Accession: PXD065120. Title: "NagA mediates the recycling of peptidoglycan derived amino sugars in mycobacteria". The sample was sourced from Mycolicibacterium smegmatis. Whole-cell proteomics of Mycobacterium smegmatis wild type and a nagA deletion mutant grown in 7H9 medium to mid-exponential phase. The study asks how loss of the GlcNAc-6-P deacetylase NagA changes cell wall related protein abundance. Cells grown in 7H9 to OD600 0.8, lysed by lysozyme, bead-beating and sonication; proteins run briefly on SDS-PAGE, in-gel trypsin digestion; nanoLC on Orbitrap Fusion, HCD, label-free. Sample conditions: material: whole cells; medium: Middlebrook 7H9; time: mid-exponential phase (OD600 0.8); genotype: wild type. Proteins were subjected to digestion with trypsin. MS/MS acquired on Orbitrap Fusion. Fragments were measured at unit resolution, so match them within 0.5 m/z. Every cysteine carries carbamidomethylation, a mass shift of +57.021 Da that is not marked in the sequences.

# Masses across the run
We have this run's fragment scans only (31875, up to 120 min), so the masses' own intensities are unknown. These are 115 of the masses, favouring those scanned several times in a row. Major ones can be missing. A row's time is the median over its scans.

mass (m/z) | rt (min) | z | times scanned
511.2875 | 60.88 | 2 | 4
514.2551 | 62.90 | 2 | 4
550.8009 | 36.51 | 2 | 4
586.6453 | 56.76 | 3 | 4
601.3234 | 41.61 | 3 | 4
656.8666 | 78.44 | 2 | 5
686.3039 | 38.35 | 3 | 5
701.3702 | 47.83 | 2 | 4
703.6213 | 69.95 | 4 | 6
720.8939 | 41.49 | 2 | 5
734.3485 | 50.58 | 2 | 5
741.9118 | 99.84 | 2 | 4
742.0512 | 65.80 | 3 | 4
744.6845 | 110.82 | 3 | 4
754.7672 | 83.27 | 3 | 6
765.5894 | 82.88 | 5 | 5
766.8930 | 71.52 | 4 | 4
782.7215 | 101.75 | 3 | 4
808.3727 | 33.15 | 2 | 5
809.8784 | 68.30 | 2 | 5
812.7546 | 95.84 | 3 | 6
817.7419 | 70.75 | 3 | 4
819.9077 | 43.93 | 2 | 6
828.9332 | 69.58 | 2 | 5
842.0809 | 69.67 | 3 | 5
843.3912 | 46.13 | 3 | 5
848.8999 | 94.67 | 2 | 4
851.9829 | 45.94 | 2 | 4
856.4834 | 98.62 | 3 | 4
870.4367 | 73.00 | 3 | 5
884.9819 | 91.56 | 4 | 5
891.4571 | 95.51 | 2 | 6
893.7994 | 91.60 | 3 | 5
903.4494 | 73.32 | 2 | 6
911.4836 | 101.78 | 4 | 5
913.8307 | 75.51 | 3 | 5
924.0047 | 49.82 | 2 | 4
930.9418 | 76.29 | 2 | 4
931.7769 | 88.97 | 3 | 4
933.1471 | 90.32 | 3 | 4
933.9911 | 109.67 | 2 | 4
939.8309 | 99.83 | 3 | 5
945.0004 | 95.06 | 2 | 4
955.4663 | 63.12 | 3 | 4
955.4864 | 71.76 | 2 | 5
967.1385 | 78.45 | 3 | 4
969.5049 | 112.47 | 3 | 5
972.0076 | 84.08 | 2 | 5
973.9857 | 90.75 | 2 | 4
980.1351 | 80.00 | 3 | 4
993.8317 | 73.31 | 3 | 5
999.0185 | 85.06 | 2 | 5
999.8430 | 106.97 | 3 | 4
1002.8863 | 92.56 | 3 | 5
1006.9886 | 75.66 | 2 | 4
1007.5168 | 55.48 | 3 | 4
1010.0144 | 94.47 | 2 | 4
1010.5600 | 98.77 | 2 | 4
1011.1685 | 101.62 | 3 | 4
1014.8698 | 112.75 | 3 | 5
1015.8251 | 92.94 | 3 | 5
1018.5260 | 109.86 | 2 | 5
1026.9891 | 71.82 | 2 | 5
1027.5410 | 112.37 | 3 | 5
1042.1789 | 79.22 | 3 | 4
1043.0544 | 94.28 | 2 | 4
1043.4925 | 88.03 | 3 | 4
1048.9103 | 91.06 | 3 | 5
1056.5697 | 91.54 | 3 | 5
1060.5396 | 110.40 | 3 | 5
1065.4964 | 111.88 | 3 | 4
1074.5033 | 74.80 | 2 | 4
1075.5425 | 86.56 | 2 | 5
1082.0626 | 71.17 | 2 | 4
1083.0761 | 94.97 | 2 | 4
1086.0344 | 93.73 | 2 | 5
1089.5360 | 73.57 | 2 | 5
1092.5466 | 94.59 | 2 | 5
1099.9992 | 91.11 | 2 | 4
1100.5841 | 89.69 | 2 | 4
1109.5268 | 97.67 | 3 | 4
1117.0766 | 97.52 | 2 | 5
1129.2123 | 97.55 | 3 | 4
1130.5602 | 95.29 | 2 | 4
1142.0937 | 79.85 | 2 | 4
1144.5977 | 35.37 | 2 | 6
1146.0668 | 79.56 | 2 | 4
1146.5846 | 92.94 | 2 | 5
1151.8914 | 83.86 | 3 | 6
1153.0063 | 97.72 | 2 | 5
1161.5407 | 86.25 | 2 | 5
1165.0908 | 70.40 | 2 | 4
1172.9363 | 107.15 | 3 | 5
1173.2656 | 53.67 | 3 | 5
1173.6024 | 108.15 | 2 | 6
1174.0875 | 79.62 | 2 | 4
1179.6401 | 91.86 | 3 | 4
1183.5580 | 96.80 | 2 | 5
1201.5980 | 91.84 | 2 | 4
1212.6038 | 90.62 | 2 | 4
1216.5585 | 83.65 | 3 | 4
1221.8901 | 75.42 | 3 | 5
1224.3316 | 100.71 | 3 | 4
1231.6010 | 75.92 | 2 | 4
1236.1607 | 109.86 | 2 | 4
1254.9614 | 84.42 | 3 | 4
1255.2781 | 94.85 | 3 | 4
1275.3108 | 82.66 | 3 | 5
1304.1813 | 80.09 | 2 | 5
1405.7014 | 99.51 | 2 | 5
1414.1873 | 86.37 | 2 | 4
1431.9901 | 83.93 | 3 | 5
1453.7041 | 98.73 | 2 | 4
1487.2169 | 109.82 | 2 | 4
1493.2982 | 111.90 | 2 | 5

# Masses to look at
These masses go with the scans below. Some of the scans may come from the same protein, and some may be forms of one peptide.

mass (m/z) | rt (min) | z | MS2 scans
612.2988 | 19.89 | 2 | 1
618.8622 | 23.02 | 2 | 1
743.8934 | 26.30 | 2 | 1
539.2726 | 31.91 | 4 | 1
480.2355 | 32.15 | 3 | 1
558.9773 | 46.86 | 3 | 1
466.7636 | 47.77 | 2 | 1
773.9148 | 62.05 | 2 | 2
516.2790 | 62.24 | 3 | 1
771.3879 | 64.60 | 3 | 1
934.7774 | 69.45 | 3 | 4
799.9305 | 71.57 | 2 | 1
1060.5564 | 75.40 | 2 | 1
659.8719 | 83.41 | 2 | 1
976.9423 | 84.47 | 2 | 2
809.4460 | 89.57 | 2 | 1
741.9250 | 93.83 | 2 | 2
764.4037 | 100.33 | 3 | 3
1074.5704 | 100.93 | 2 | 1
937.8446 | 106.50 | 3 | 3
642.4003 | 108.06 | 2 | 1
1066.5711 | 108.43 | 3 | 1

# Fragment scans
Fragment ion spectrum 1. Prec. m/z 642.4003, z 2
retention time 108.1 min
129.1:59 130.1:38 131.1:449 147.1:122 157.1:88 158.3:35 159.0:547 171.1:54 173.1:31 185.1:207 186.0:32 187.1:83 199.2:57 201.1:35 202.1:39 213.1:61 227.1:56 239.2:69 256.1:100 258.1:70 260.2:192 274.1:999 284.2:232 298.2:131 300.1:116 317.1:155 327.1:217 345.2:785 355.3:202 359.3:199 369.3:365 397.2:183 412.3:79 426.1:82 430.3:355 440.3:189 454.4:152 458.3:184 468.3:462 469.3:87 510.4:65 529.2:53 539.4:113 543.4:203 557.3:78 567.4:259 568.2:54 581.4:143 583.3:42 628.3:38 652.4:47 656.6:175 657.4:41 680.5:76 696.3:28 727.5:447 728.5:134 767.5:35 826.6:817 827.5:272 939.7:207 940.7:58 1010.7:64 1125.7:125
Candidate sequences:
  SADAIVAILAVLK [almost certain]
Peak labels: {"147.1": "y1", "260.2": "y2", "359.3": "y3", "430.3": "y4", "543.4": "y5", "656.6": "y6", "727.5": "y7", "826.6": "y8", "939.7": "y9", "1010.7": "y10", "1125.7": "y11", "159.0": "b2", "274.1": "b3", "345.2": "b4", "458.3": "b5", "557.3": "b6", "628.3": "b7", "129.1": "y1-18", "412.3": "y4-18", "256.1": "b3-18", "327.1": "b4-18", "440.3": "b5-18", "131.1": "a2", "317.1": "a4", "529.2": "a6", "657.4": "y6 isotope", "728.5": "y7 isotope", "827.5": "y8 isotope", "940.7": "y9 isotope"}

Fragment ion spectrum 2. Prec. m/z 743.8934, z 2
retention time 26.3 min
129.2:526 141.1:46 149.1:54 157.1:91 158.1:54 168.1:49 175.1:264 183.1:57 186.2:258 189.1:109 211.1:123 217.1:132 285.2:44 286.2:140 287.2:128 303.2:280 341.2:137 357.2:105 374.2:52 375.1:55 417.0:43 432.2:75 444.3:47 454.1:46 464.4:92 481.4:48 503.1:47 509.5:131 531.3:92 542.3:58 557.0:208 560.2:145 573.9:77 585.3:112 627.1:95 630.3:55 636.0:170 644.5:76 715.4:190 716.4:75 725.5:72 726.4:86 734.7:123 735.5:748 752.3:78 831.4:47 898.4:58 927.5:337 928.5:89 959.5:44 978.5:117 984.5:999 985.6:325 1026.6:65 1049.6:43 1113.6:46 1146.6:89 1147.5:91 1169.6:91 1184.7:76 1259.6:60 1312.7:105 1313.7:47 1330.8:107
Candidate sequences:
  RALPAPEYQSAQR [almost certain]
Peak labels: {"175.1": "y1", "303.2": "y2", "374.2": "y3", "752.3": "y6", "978.5": "y8", "1049.6": "y9", "1146.6": "y10", "573.9": "y10(2+)", "1259.6": "y11", "630.3": "y11(2+)", "1330.8": "y12", "341.2": "b3", "509.5": "b5", "898.4": "b8", "1026.6": "b9", "1113.6": "b10", "1184.7": "b11", "1312.7": "b12", "157.1": "y1-18", "285.2": "y2-18", "286.2": "y2-17", "357.2": "y3-17", "444.3": "y4-17", "432.2": "y7-18(2+)", "211.1": "b2-17", "129.2": "a1", "481.4": "a5", "734.7": "precursor-18(2+)"}

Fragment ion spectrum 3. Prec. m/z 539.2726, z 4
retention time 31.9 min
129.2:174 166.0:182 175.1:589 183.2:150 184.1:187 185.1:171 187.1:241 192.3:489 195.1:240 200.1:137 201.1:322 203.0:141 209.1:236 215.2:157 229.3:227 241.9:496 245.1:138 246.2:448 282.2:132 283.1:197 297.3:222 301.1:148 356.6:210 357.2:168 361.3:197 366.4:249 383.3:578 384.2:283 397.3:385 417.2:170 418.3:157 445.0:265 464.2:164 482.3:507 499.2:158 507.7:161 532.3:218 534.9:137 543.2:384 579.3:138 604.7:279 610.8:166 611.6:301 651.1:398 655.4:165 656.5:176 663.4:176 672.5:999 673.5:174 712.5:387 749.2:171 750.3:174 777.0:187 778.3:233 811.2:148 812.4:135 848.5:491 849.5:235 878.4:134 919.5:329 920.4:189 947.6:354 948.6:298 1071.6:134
Candidate sequences:
  TDRVSFAAVHGSDVTEVHAR [almost certain]
Peak labels: {"175.1": "y1", "246.2": "y2", "383.3": "y3", "192.3": "y3(2+)", "482.3": "y4", "241.9": "y4(2+)", "712.5": "y6", "604.7": "y11(2+)", "187.1": "b3(2+)", "848.5": "b8", "947.6": "b9", "543.2": "b10(2+)", "672.5": "b13(2+)", "663.4": "b13-18(2+)", "849.5": "b8 isotope"}

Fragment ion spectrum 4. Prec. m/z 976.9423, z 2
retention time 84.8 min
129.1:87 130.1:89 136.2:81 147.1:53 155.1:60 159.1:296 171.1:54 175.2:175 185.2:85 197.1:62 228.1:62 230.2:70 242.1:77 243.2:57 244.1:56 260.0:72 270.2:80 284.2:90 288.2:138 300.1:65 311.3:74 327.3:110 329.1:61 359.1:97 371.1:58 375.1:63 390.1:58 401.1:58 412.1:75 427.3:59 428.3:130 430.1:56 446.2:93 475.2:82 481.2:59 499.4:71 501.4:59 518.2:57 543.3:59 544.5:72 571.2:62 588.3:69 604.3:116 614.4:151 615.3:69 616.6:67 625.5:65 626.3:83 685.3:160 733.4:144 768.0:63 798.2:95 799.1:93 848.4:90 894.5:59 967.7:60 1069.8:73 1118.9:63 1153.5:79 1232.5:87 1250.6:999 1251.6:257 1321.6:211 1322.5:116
Candidate sequences:
  ASWTWAPSAFDEEQATR [almost certain]
Peak labels: {"175.2": "y1", "475.2": "y4", "733.4": "y6", "848.4": "y7", "1153.5": "y10", "1250.6": "y11", "1321.6": "y12", "446.2": "b4", "329.1": "y3-18", "1232.5": "y11-18", "327.3": "b3-18", "428.3": "b4-18", "614.4": "b5-18", "685.3": "b6-18", "604.3": "y5 or a5", "1251.6": "y11 isotope", "1322.5": "y12 isotope"}

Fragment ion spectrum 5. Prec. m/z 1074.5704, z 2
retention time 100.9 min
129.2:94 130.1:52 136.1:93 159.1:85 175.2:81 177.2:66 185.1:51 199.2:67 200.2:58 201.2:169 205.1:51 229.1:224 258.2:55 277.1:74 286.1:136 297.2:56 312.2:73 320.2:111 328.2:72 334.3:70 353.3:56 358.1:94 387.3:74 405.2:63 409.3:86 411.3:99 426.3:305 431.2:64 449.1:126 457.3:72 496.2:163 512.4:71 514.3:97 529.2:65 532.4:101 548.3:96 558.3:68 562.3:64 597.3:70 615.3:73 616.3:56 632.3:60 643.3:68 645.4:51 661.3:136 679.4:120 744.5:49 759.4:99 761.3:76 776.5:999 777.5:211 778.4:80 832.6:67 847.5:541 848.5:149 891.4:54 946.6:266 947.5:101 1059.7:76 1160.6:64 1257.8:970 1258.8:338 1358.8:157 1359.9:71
Candidate sequences:
  EVLDGFETPTLVAPPGVPGPR [almost certain]
Peak labels: {"175.2": "y1", "426.3": "y4", "679.4": "y7", "776.5": "y8", "847.5": "y9", "946.6": "y10", "1059.7": "y11", "1160.6": "y12", "1257.8": "y13", "1358.8": "y14", "744.5": "y15(2+)", "229.1": "b2", "457.3": "b4", "514.3": "b5", "661.3": "b6", "891.4": "b8", "312.2": "y3-17", "409.3": "y4-17", "759.4": "y8-17", "496.2": "b5-18", "643.3": "b6-18", "201.2": "a2", "777.5": "y8 isotope", "848.5": "y9 isotope", "947.5": "y10 isotope", "1258.8": "y13 isotope", "1359.9": "y14 isotope"}

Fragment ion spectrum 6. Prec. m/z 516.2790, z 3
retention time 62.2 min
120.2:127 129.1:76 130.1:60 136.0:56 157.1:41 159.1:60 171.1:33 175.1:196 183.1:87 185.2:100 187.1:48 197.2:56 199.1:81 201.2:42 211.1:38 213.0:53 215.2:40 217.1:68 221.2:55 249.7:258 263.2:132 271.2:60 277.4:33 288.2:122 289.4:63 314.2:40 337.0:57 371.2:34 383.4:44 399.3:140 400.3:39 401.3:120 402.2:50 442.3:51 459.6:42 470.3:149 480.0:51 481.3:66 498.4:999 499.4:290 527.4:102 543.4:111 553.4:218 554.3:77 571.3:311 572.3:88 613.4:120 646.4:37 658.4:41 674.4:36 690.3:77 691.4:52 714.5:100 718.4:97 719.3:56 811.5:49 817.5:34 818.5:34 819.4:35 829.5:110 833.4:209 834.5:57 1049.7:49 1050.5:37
Candidate sequences:
  RLEATFDTDPLLR [almost certain]
Peak labels: {"175.1": "y1", "288.2": "y2", "401.3": "y3", "201.2": "y3(2+)", "498.4": "y4", "249.7": "y4(2+)", "613.4": "y5", "714.5": "y6", "829.5": "y7", "399.3": "b3", "470.3": "b4", "571.3": "b5", "718.4": "b6", "833.4": "b7", "157.1": "y1-18", "383.4": "y3-18", "481.3": "y4-17", "811.5": "y7-18", "553.4": "b5-18", "129.1": "a1", "371.2": "a3", "442.3": "a4", "543.4": "a5", "120.2": "immonium F", "400.3": "b3 isotope", "499.4": "y4 isotope", "572.3": "b5 isotope", "719.3": "b6 isotope", "834.5": "b7 isotope"}

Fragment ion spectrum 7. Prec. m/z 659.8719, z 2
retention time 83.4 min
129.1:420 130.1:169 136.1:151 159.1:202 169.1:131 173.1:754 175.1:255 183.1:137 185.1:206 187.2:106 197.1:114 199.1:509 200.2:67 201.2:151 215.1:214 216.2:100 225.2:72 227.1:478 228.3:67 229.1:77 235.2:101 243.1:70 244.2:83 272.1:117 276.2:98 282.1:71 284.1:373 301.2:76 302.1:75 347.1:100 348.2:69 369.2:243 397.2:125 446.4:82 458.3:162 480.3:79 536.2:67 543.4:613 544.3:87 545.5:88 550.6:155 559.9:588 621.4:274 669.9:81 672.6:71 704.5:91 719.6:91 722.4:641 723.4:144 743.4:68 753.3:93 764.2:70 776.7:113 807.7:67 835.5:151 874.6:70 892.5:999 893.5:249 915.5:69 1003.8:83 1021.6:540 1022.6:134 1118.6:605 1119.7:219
Candidate sequences:
  SLPEGLTYGLLR [almost certain]
Peak labels: {"175.1": "y1", "458.3": "y4", "621.4": "y5", "722.4": "y6", "835.5": "y7", "892.5": "y8", "1021.6": "y9", "1118.6": "y10", "559.9": "y10(2+)", "201.2": "b2", "874.6": "y8-18", "183.1": "b2-18", "173.1": "a2", "136.1": "immonium Y", "723.4": "y6 isotope", "893.5": "y8 isotope", "1022.6": "y9 isotope", "1119.7": "y10 isotope"}

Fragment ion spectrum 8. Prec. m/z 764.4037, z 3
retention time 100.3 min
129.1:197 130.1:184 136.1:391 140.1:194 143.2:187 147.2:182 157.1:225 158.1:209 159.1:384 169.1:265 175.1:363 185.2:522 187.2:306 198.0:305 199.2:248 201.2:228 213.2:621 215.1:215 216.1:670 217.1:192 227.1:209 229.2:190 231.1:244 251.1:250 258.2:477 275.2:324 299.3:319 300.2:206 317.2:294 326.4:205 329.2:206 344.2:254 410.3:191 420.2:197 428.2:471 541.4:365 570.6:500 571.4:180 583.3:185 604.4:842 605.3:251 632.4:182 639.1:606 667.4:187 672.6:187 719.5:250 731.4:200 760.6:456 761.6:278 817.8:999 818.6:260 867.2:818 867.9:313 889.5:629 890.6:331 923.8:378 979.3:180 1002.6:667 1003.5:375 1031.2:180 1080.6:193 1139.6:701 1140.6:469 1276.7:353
Candidate sequences:
  ETSQLVLMIHHLAVDGVSWR [almost certain]
Peak labels: {"175.1": "y1", "604.4": "y5", "719.5": "y6", "889.5": "y8", "1002.6": "y9", "1139.6": "y10", "570.6": "y10(2+)", "1276.7": "y11", "639.1": "y11(2+)", "817.8": "y14(2+)", "867.2": "y15(2+)", "923.8": "y16(2+)", "1031.2": "y18(2+)", "231.1": "b2", "157.1": "y1-18", "344.2": "y2-17", "213.2": "b2-18", "428.2": "b4-18", "541.4": "b5-18", "159.1": "immonium W", "605.3": "y5 isotope", "890.6": "y8 isotope", "1003.5": "y9 isotope", "1140.6": "y10 isotope"}

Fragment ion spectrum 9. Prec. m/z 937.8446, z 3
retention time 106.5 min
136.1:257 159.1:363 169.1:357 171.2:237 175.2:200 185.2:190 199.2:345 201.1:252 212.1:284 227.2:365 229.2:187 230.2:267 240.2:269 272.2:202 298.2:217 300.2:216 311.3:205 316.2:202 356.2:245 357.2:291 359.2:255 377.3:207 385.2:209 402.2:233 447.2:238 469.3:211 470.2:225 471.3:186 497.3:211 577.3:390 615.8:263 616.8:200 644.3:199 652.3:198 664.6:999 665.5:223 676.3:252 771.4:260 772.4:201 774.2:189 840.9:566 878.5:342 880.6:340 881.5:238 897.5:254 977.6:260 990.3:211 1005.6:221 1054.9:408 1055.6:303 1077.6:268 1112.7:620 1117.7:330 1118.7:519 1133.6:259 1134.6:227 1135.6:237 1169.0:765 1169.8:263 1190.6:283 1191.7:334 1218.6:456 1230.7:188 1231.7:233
Candidate sequences:
  GATFVLDEWLRPVPPGVVGELYLAGR [almost certain]
Peak labels: {"175.2": "y1", "878.5": "y8", "977.6": "y9", "1133.6": "y11", "1230.7": "y12", "615.8": "y12(2+)", "664.6": "y13(2+)", "840.9": "y16(2+)", "897.5": "y17(2+)", "990.3": "y18(2+)", "1054.9": "y19(2+)", "1169.0": "y21(2+)", "1218.6": "y22(2+)", "230.2": "b3", "377.3": "b4", "212.1": "b3-18", "359.2": "b4-18", "676.3": "a7", "136.1": "immonium Y", "159.1": "immonium W", "1134.6": "y11 isotope"}

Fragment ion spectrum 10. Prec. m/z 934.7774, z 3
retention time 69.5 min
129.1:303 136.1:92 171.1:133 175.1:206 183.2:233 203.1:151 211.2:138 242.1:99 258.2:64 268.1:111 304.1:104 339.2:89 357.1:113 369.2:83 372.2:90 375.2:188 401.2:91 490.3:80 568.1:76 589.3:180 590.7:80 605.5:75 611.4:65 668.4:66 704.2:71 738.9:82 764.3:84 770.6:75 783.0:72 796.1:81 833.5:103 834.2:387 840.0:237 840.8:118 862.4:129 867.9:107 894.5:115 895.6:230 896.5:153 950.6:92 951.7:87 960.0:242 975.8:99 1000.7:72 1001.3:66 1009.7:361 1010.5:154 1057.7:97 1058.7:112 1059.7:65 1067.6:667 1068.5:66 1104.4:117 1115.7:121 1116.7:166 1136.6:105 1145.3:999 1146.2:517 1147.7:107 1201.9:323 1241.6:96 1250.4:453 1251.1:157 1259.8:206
Candidate sequences:
  SDTPIGVDVEGHGRYDELASDVDLSR [almost certain]
Peak labels: {"175.1": "y1", "375.2": "y3", "490.3": "y4", "589.3": "y5", "704.2": "y6", "862.4": "y8", "1104.4": "y10", "895.6": "y16(2+)", "960.0": "y17(2+)", "1009.7": "y18(2+)", "1116.7": "y20(2+)", "1145.3": "y21(2+)", "1201.9": "y22(2+)", "1250.4": "y23(2+)", "203.1": "b2", "304.1": "b3", "401.2": "b4", "136.1": "immonium Y"}

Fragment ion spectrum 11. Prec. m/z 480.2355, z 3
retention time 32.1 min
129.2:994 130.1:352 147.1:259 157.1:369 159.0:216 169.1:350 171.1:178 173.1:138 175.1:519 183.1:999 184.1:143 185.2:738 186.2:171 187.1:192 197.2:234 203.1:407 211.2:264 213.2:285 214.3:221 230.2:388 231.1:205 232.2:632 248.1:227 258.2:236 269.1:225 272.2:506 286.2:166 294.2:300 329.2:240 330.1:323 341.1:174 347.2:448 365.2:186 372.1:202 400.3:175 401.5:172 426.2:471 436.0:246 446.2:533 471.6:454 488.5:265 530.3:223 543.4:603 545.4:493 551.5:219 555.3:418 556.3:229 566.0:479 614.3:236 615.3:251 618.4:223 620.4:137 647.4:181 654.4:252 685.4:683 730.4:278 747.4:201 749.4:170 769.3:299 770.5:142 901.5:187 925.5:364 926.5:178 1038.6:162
Candidate sequences:
  SDTPIGVDVEGHGR [almost certain]
Peak labels: {"175.1": "y1", "232.2": "y2", "426.2": "y4", "555.3": "y5", "654.4": "y6", "769.3": "y7", "925.5": "y9", "1038.6": "y10", "347.2": "y10(3+)", "203.1": "b2", "157.1": "y1-18", "286.2": "b3-18 or b6(2+)", "770.5": "y7 isotope", "926.5": "y9 isotope"}

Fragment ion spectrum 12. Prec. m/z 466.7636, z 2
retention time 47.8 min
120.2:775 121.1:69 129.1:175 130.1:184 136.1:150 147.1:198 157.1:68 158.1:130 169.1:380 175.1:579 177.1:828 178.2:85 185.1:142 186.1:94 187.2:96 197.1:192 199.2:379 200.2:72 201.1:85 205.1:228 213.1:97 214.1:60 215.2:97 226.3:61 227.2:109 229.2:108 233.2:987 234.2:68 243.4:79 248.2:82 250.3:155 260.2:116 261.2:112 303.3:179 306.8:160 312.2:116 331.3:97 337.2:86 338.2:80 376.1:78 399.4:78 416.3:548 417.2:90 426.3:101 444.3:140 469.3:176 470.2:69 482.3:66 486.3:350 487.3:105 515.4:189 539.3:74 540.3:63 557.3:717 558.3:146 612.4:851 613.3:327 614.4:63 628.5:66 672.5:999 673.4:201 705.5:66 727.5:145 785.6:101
Candidate sequences:
  FIDAPTLR [almost certain]
Peak labels: {"175.1": "y1", "486.3": "y4", "557.3": "y5", "672.5": "y6", "785.6": "y7", "376.1": "b3", "157.1": "y1-18", "158.1": "y1-17", "469.3": "y4-17", "539.3": "y5-18", "233.2": "a2", "470.2": "y4-17 isotope", "487.3": "y4 isotope", "558.3": "y5 isotope", "673.4": "y6 isotope"}

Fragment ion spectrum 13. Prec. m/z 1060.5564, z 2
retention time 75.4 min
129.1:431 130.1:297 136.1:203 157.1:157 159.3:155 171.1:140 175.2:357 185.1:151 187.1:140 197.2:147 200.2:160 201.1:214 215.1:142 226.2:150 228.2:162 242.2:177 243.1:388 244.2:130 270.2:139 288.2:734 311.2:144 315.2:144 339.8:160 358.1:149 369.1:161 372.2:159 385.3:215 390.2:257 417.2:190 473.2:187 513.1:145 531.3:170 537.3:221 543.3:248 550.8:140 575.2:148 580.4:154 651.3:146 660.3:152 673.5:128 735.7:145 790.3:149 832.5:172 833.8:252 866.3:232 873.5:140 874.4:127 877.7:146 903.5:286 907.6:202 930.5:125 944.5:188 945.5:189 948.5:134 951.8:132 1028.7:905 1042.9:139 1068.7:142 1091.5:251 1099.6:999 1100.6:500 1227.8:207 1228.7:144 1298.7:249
Candidate sequences:
  LEFM[+15.9949]LGDAKPVAAVTTGDLR [almost certain]
Peak labels: {"175.2": "y1", "288.2": "y2", "832.5": "y8", "903.5": "y9", "1099.6": "y11", "1227.8": "y12", "1298.7": "y13", "243.1": "b2", "390.2": "b3", "537.3": "b4", "157.1": "y1-18", "270.2": "y2-18", "543.3": "y5-18", "372.2": "b3-18", "215.1": "a2", "1100.6": "y11 isotope", "1228.7": "y12 isotope"}

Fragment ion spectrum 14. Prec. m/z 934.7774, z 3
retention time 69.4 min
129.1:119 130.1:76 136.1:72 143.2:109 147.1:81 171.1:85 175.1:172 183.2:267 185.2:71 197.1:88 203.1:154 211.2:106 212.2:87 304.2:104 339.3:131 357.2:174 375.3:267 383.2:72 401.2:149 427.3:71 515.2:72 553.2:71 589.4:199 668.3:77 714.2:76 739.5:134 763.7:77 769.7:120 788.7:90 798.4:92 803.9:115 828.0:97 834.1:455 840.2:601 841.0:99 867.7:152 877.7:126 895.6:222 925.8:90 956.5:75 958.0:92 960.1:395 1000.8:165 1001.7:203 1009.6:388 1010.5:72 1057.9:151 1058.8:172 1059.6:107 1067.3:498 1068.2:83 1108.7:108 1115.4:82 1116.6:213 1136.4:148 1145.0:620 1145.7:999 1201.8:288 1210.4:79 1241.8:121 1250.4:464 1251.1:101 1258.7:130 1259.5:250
Same precursor as scan 10 and at about the same time. Shared peaks include scan 10's y5, y16(2+), y17(2+), y18(2+), y20(2+), y21(2+), y22(2+) and y23(2+).
Candidate sequences:
  SDTPIGVDVEGHGRYDELASDVDLSR [almost certain]
Peak labels: {"175.1": "y1", "375.3": "y3", "589.4": "y5", "798.4": "y14(2+)", "895.6": "y16(2+)", "960.1": "y17(2+)", "1009.6": "y18(2+)", "1067.3": "y19(2+)", "1116.6": "y20(2+)", "1145.0": "y21(2+)", "763.7": "y21(3+)", "1201.8": "y22(2+)", "1250.4": "y23(2+)", "834.1": "y23(3+)", "203.1": "b2", "304.2": "b3", "401.2": "b4", "357.2": "y3-18", "185.2": "b2-18", "383.2": "b4-18", "136.1": "immonium Y"}

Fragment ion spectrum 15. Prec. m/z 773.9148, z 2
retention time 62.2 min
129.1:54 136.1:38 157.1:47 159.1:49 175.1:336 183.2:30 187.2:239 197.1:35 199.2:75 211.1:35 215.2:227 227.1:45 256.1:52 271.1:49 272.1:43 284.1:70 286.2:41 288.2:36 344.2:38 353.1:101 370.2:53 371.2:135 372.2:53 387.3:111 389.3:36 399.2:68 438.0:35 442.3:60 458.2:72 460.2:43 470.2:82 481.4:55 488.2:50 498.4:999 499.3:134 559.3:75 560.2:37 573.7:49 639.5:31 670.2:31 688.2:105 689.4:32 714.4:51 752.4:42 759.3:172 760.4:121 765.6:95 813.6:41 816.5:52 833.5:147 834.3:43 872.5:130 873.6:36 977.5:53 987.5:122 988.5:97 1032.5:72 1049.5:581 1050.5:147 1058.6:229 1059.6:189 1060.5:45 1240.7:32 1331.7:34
Same neutral mass as scan 6, in a different charge state and at about the same time. Shared peaks include that scan's b3, b4, b7, y1, y2, y4 and y6.
Candidate sequences:
  RLEATFDTDPLLR [almost certain]
Peak labels: {"175.1": "y1", "288.2": "y2", "498.4": "y4", "714.4": "y6", "639.5": "y11(2+)", "399.2": "b3", "470.2": "b4", "833.5": "b7", "1049.5": "b9", "157.1": "y1-18", "271.1": "y2-17", "481.4": "y4-17", "816.5": "b7-17", "1032.5": "b9-17", "129.1": "a1", "371.2": "a3", "442.3": "a4", "499.3": "y4 isotope", "1050.5": "b9 isotope"}

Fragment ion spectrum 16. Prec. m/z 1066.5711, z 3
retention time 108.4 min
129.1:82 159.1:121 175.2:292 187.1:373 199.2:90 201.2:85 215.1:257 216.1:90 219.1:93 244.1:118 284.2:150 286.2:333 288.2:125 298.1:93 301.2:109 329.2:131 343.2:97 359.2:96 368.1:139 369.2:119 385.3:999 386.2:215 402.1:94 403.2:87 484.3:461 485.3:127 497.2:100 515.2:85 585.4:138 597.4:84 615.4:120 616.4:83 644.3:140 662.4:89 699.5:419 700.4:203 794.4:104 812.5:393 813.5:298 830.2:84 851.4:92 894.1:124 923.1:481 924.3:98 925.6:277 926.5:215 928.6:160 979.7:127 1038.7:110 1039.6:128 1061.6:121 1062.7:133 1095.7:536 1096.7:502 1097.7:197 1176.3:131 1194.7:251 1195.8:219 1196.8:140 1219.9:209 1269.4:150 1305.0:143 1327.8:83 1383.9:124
Candidate sequences:
  DVAFGTAVSGRPADLAGAESMVGLLINTVPIR [almost certain]
Peak labels: {"175.2": "y1", "288.2": "y2", "385.3": "y3", "484.3": "y4", "585.4": "y5", "699.5": "y6", "812.5": "y7", "925.6": "y8", "1038.7": "y9", "1095.7": "y10", "1194.7": "y11", "215.1": "b2", "286.2": "b3", "662.4": "b7", "1061.6": "b11", "615.4": "b13(2+)", "644.3": "b7-18", "187.1": "a2", "386.2": "y3 isotope", "485.3": "y4 isotope", "700.4": "y6 isotope", "1195.8": "y11 isotope"}

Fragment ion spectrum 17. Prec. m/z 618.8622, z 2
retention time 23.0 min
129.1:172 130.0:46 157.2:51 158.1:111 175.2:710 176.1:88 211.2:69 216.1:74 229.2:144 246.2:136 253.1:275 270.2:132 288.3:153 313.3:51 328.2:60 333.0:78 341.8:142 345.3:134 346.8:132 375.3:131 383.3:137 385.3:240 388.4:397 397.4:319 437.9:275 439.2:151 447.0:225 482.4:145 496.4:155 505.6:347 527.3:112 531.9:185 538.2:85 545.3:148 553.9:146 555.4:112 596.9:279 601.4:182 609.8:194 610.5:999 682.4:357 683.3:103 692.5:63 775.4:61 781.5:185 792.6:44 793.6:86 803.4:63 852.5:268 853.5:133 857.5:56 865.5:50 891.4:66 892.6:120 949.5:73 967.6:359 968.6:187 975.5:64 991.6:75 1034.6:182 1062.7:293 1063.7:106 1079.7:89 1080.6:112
Candidate sequences:
  LRDAVHTVVAR [almost certain]
Peak labels: {"175.2": "y1", "246.2": "y2", "345.3": "y3", "545.3": "y5", "682.4": "y6", "341.8": "y6(2+)", "781.5": "y7", "852.5": "y8", "967.6": "y9", "270.2": "b2", "385.3": "b3", "555.4": "b5", "692.5": "b6", "346.8": "b6(2+)", "793.6": "b7", "397.4": "b7(2+)", "892.6": "b8", "447.0": "b8(2+)", "991.6": "b9", "496.4": "b9(2+)", "1062.7": "b10", "531.9": "b10(2+)", "157.2": "y1-18", "229.2": "y2-17", "328.2": "y3-17", "949.5": "y9-18", "253.1": "b2-17", "439.2": "b4-17", "775.4": "b7-18", "388.4": "b7-18(2+)", "1034.6": "a10", "609.8": "precursor-18(2+)", "683.3": "y6 isotope", "853.5": "y8 isotope", "968.6": "y9 isotope", "1063.7": "b10 isotope"}

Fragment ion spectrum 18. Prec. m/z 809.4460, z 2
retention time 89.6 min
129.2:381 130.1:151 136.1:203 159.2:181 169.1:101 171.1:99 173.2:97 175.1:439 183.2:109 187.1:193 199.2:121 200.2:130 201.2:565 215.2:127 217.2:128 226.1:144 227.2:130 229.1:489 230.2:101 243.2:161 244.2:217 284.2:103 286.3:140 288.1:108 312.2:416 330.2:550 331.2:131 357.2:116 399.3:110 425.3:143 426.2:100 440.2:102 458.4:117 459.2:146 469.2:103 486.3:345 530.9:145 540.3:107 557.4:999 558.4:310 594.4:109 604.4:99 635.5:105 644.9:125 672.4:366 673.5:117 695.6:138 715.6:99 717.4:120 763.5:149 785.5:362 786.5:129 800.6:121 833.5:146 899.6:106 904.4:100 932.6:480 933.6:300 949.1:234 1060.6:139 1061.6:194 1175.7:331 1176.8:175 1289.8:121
Against scan 12, the neutral mass is about 685.36 Da heavier. The peaks in common include that scan's y1, y4, y5, y6 and y7. Moved by the same mass: scan 12's b3 to 1061.6 (b9 here).
Candidate sequences:
  DLTLDKFIDAPTLR [almost certain]
Peak labels: {"175.1": "y1", "288.1": "y2", "486.3": "y4", "557.4": "y5", "672.4": "y6", "785.5": "y7", "932.6": "y8", "1060.6": "y9", "530.9": "y9(2+)", "1175.7": "y10", "644.9": "y11(2+)", "695.6": "y12(2+)", "229.1": "b2", "330.2": "b3", "833.5": "b7", "1061.6": "b9", "312.2": "b3-18", "425.3": "b4-18", "540.3": "b5-18", "201.2": "a2", "800.6": "precursor-18(2+)", "673.5": "y6 isotope", "786.5": "y7 isotope", "933.6": "y8 isotope", "1176.8": "y10 isotope"}

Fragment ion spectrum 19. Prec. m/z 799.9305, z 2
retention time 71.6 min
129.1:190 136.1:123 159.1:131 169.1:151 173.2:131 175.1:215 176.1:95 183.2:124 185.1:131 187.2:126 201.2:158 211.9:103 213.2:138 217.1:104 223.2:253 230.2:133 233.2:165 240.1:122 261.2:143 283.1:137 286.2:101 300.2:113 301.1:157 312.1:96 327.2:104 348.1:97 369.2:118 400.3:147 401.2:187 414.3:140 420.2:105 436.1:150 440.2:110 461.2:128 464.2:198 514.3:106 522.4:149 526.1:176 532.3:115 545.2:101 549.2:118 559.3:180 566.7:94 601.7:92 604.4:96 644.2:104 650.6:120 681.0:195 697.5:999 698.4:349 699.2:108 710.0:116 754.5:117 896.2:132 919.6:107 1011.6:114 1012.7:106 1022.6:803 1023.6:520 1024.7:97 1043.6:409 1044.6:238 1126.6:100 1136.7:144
Candidate sequences:
  TGAAYLPIDPSVPAAR [almost certain]
Peak labels: {"175.1": "y1", "414.3": "y4", "697.5": "y7", "1022.6": "y10", "159.1": "b2", "230.2": "b3", "301.1": "b4", "464.2": "b5", "300.2": "y3-17", "283.1": "b4-18", "559.3": "b6-18", "436.1": "a5", "136.1": "immonium Y", "698.4": "y7 isotope", "1023.6": "y10 isotope"}

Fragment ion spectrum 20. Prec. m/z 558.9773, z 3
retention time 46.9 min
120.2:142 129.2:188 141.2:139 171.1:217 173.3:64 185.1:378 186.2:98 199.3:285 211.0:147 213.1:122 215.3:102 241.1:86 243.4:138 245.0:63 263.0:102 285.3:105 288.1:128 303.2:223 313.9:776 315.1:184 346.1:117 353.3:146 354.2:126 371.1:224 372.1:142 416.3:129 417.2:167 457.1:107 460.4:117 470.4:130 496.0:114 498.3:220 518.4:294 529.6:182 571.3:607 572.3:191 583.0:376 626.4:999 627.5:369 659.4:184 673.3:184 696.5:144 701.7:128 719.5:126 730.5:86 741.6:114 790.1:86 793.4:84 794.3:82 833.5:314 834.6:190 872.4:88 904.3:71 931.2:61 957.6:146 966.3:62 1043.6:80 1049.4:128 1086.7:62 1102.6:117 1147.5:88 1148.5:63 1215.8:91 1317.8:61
Relative to scan 6, the neutral mass is about 128.09 Da heavier. Shared peaks include scan 6's b5 and b7. Moved by the same mass, divided by the ion's charge: that scan's y1 to 303.2 (y2 here), y2 to 416.3 (y3 here), y4 to 626.4 (y5 here), y4(2+) to 313.9 (y5(2+) here), y7 to 957.6 (y8 here).
Candidate sequences:
  RLEATFDTDPLLRK [almost certain]
Peak labels: {"303.2": "y2", "416.3": "y3", "626.4": "y5", "313.9": "y5(2+)", "957.6": "y8", "571.3": "b5", "833.5": "b7", "417.2": "b7(2+)", "1049.4": "b9", "285.3": "y2-18", "1086.7": "y9-18", "129.2": "a1", "470.4": "b4 or y8-18(2+)", "120.2": "immonium F", "572.3": "b5 isotope", "627.5": "y5 isotope", "834.6": "b7 isotope"}

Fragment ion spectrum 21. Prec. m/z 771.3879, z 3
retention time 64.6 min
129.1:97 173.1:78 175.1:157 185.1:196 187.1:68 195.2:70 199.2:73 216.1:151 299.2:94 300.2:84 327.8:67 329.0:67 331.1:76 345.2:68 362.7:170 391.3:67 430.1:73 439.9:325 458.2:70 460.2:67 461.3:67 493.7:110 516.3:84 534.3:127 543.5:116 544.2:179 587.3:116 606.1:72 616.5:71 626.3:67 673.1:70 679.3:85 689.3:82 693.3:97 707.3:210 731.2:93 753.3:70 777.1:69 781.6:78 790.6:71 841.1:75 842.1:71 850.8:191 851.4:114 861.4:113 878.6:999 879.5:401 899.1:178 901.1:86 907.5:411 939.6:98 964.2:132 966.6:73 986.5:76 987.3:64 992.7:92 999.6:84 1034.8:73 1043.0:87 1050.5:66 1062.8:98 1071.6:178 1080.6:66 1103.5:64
Candidate sequences:
  EYNHYPLSVM[+15.9949]ALPGHELGLR [almost certain]
Peak labels: {"175.1": "y1", "345.2": "y3", "173.1": "y3(2+)", "458.2": "y4", "587.3": "y5", "362.7": "y6(2+)", "781.6": "y7", "391.3": "y7(2+)", "878.6": "y8", "439.9": "y8(2+)", "1062.8": "y10", "544.2": "b4", "707.3": "b5", "1103.5": "b9", "861.4": "y8-17", "689.3": "b5-18", "986.5": "b8-18", "516.3": "a4", "879.5": "y8 isotope"}

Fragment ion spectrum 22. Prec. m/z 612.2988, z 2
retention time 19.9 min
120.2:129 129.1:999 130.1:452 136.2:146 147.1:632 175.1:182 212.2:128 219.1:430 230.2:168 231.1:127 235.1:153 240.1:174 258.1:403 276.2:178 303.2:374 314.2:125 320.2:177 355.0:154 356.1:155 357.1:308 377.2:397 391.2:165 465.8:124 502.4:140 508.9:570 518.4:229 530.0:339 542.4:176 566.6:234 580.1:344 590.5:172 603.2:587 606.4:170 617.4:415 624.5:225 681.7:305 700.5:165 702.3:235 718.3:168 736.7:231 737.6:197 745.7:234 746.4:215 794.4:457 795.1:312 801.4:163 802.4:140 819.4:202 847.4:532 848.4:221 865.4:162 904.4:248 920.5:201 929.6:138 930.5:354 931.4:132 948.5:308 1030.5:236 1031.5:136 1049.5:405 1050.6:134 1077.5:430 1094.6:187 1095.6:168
Candidate sequences:
  YRAPETETEK [almost certain]
Peak labels: {"147.1": "y1", "276.2": "y2", "377.2": "y3", "904.4": "y8", "320.2": "b2", "391.2": "b3", "617.4": "b5", "718.3": "b6", "847.4": "b7", "948.5": "b8", "1077.5": "b9", "129.1": "y1-18", "303.2": "b2-17", "930.5": "b8-18", "819.4": "a7", "920.5": "a8", "603.2": "precursor-18(2+)", "848.4": "b7 isotope", "931.4": "b8-18 isotope"}

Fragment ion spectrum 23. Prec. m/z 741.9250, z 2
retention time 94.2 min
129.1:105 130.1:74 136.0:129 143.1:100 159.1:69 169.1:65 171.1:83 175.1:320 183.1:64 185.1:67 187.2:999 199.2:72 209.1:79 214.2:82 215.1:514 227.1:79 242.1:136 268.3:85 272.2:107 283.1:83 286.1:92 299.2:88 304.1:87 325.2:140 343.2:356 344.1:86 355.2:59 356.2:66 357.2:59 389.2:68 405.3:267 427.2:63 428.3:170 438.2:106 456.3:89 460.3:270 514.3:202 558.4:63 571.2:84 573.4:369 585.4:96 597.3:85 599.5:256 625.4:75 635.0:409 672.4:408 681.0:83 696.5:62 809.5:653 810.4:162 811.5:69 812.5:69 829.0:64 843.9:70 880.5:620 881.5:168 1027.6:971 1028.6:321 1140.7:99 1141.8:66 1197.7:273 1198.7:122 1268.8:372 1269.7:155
Candidate sequences:
  TLAGIFAHVLGVER [almost certain]
Peak labels: {"175.1": "y1", "304.1": "y2", "460.3": "y4", "573.4": "y5", "672.4": "y6", "809.5": "y7", "405.3": "y7(2+)", "880.5": "y8", "1027.6": "y9", "514.3": "y9(2+)", "1140.7": "y10", "571.2": "y10(2+)", "1197.7": "y11", "599.5": "y11(2+)", "1268.8": "y12", "635.0": "y12(2+)", "215.1": "b2", "286.1": "b3", "343.2": "b4", "456.3": "b5", "811.5": "b8", "268.3": "b3-18", "325.2": "b4-18", "438.2": "b5-18", "585.4": "b6-18", "187.2": "a2", "428.3": "a5", "810.4": "y7 isotope", "881.5": "y8 isotope", "1028.6": "y9 isotope", "1141.8": "y10 isotope", "1198.7": "y11 isotope", "1269.7": "y12 isotope"}

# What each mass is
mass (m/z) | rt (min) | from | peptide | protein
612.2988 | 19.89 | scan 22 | YRAPETETEK | mps2
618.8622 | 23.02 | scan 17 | LRDAVHTVVAR | mps2
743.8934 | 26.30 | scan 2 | RALPAPEYQSAQR | mps2
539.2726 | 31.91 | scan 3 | TDRVSFAAVHGSDVTEVHAR | mps2
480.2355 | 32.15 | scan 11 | SDTPIGVDVEGHGR | mps2
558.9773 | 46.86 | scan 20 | RLEATFDTDPLLRK | mps2
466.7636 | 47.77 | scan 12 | FIDAPTLR | mps2
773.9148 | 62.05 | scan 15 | RLEATFDTDPLLR | mps2
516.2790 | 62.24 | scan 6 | RLEATFDTDPLLR | mps2
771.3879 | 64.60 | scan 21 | EYNHYPLSVM[+15.9949]ALPGHELGLR | mps2
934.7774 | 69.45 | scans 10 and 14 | SDTPIGVDVEGHGRYDELASDVDLSR | mps2
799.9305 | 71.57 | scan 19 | TGAAYLPIDPSVPAAR | mps2
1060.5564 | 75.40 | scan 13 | LEFM[+15.9949]LGDAKPVAAVTTGDLR | mps2
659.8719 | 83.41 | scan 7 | SLPEGLTYGLLR | mps2
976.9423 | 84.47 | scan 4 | ASWTWAPSAFDEEQATR | mps2
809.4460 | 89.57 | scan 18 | DLTLDKFIDAPTLR | mps2
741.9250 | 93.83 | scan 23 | TLAGIFAHVLGVER | mps2
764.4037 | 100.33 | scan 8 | ETSQLVLMIHHLAVDGVSWR | mps2
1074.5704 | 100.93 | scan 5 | EVLDGFETPTLVAPPGVPGPR | mps2
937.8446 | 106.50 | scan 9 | GATFVLDEWLRPVPPGVVGELYLAGR | mps2
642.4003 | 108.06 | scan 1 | SADAIVAILAVLK | mps2
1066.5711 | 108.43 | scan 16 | DVAFGTAVSGRPADLAGAESMVGLLINTVPIR | mps2

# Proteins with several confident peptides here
- Scans 1, 2, 3, 4, 5, 6, 7, 8, 9, 10, 11, 12, 13, 14, 15, 16, 17, 18, 19, 20, 21, 22 and 23: 21 peptides of Linear gramicidin synthetase subunit D (mps2, Q3L891). These scans cover residues 732-751, 871-896, 939-950, 1026-1042, 1134-1144, 1278-1298, 1344-1375, 1450-1469, 1595-1643, 1846-1871, 2011-2047, 2105-2138 and 2196-2209 of its 2559 residues.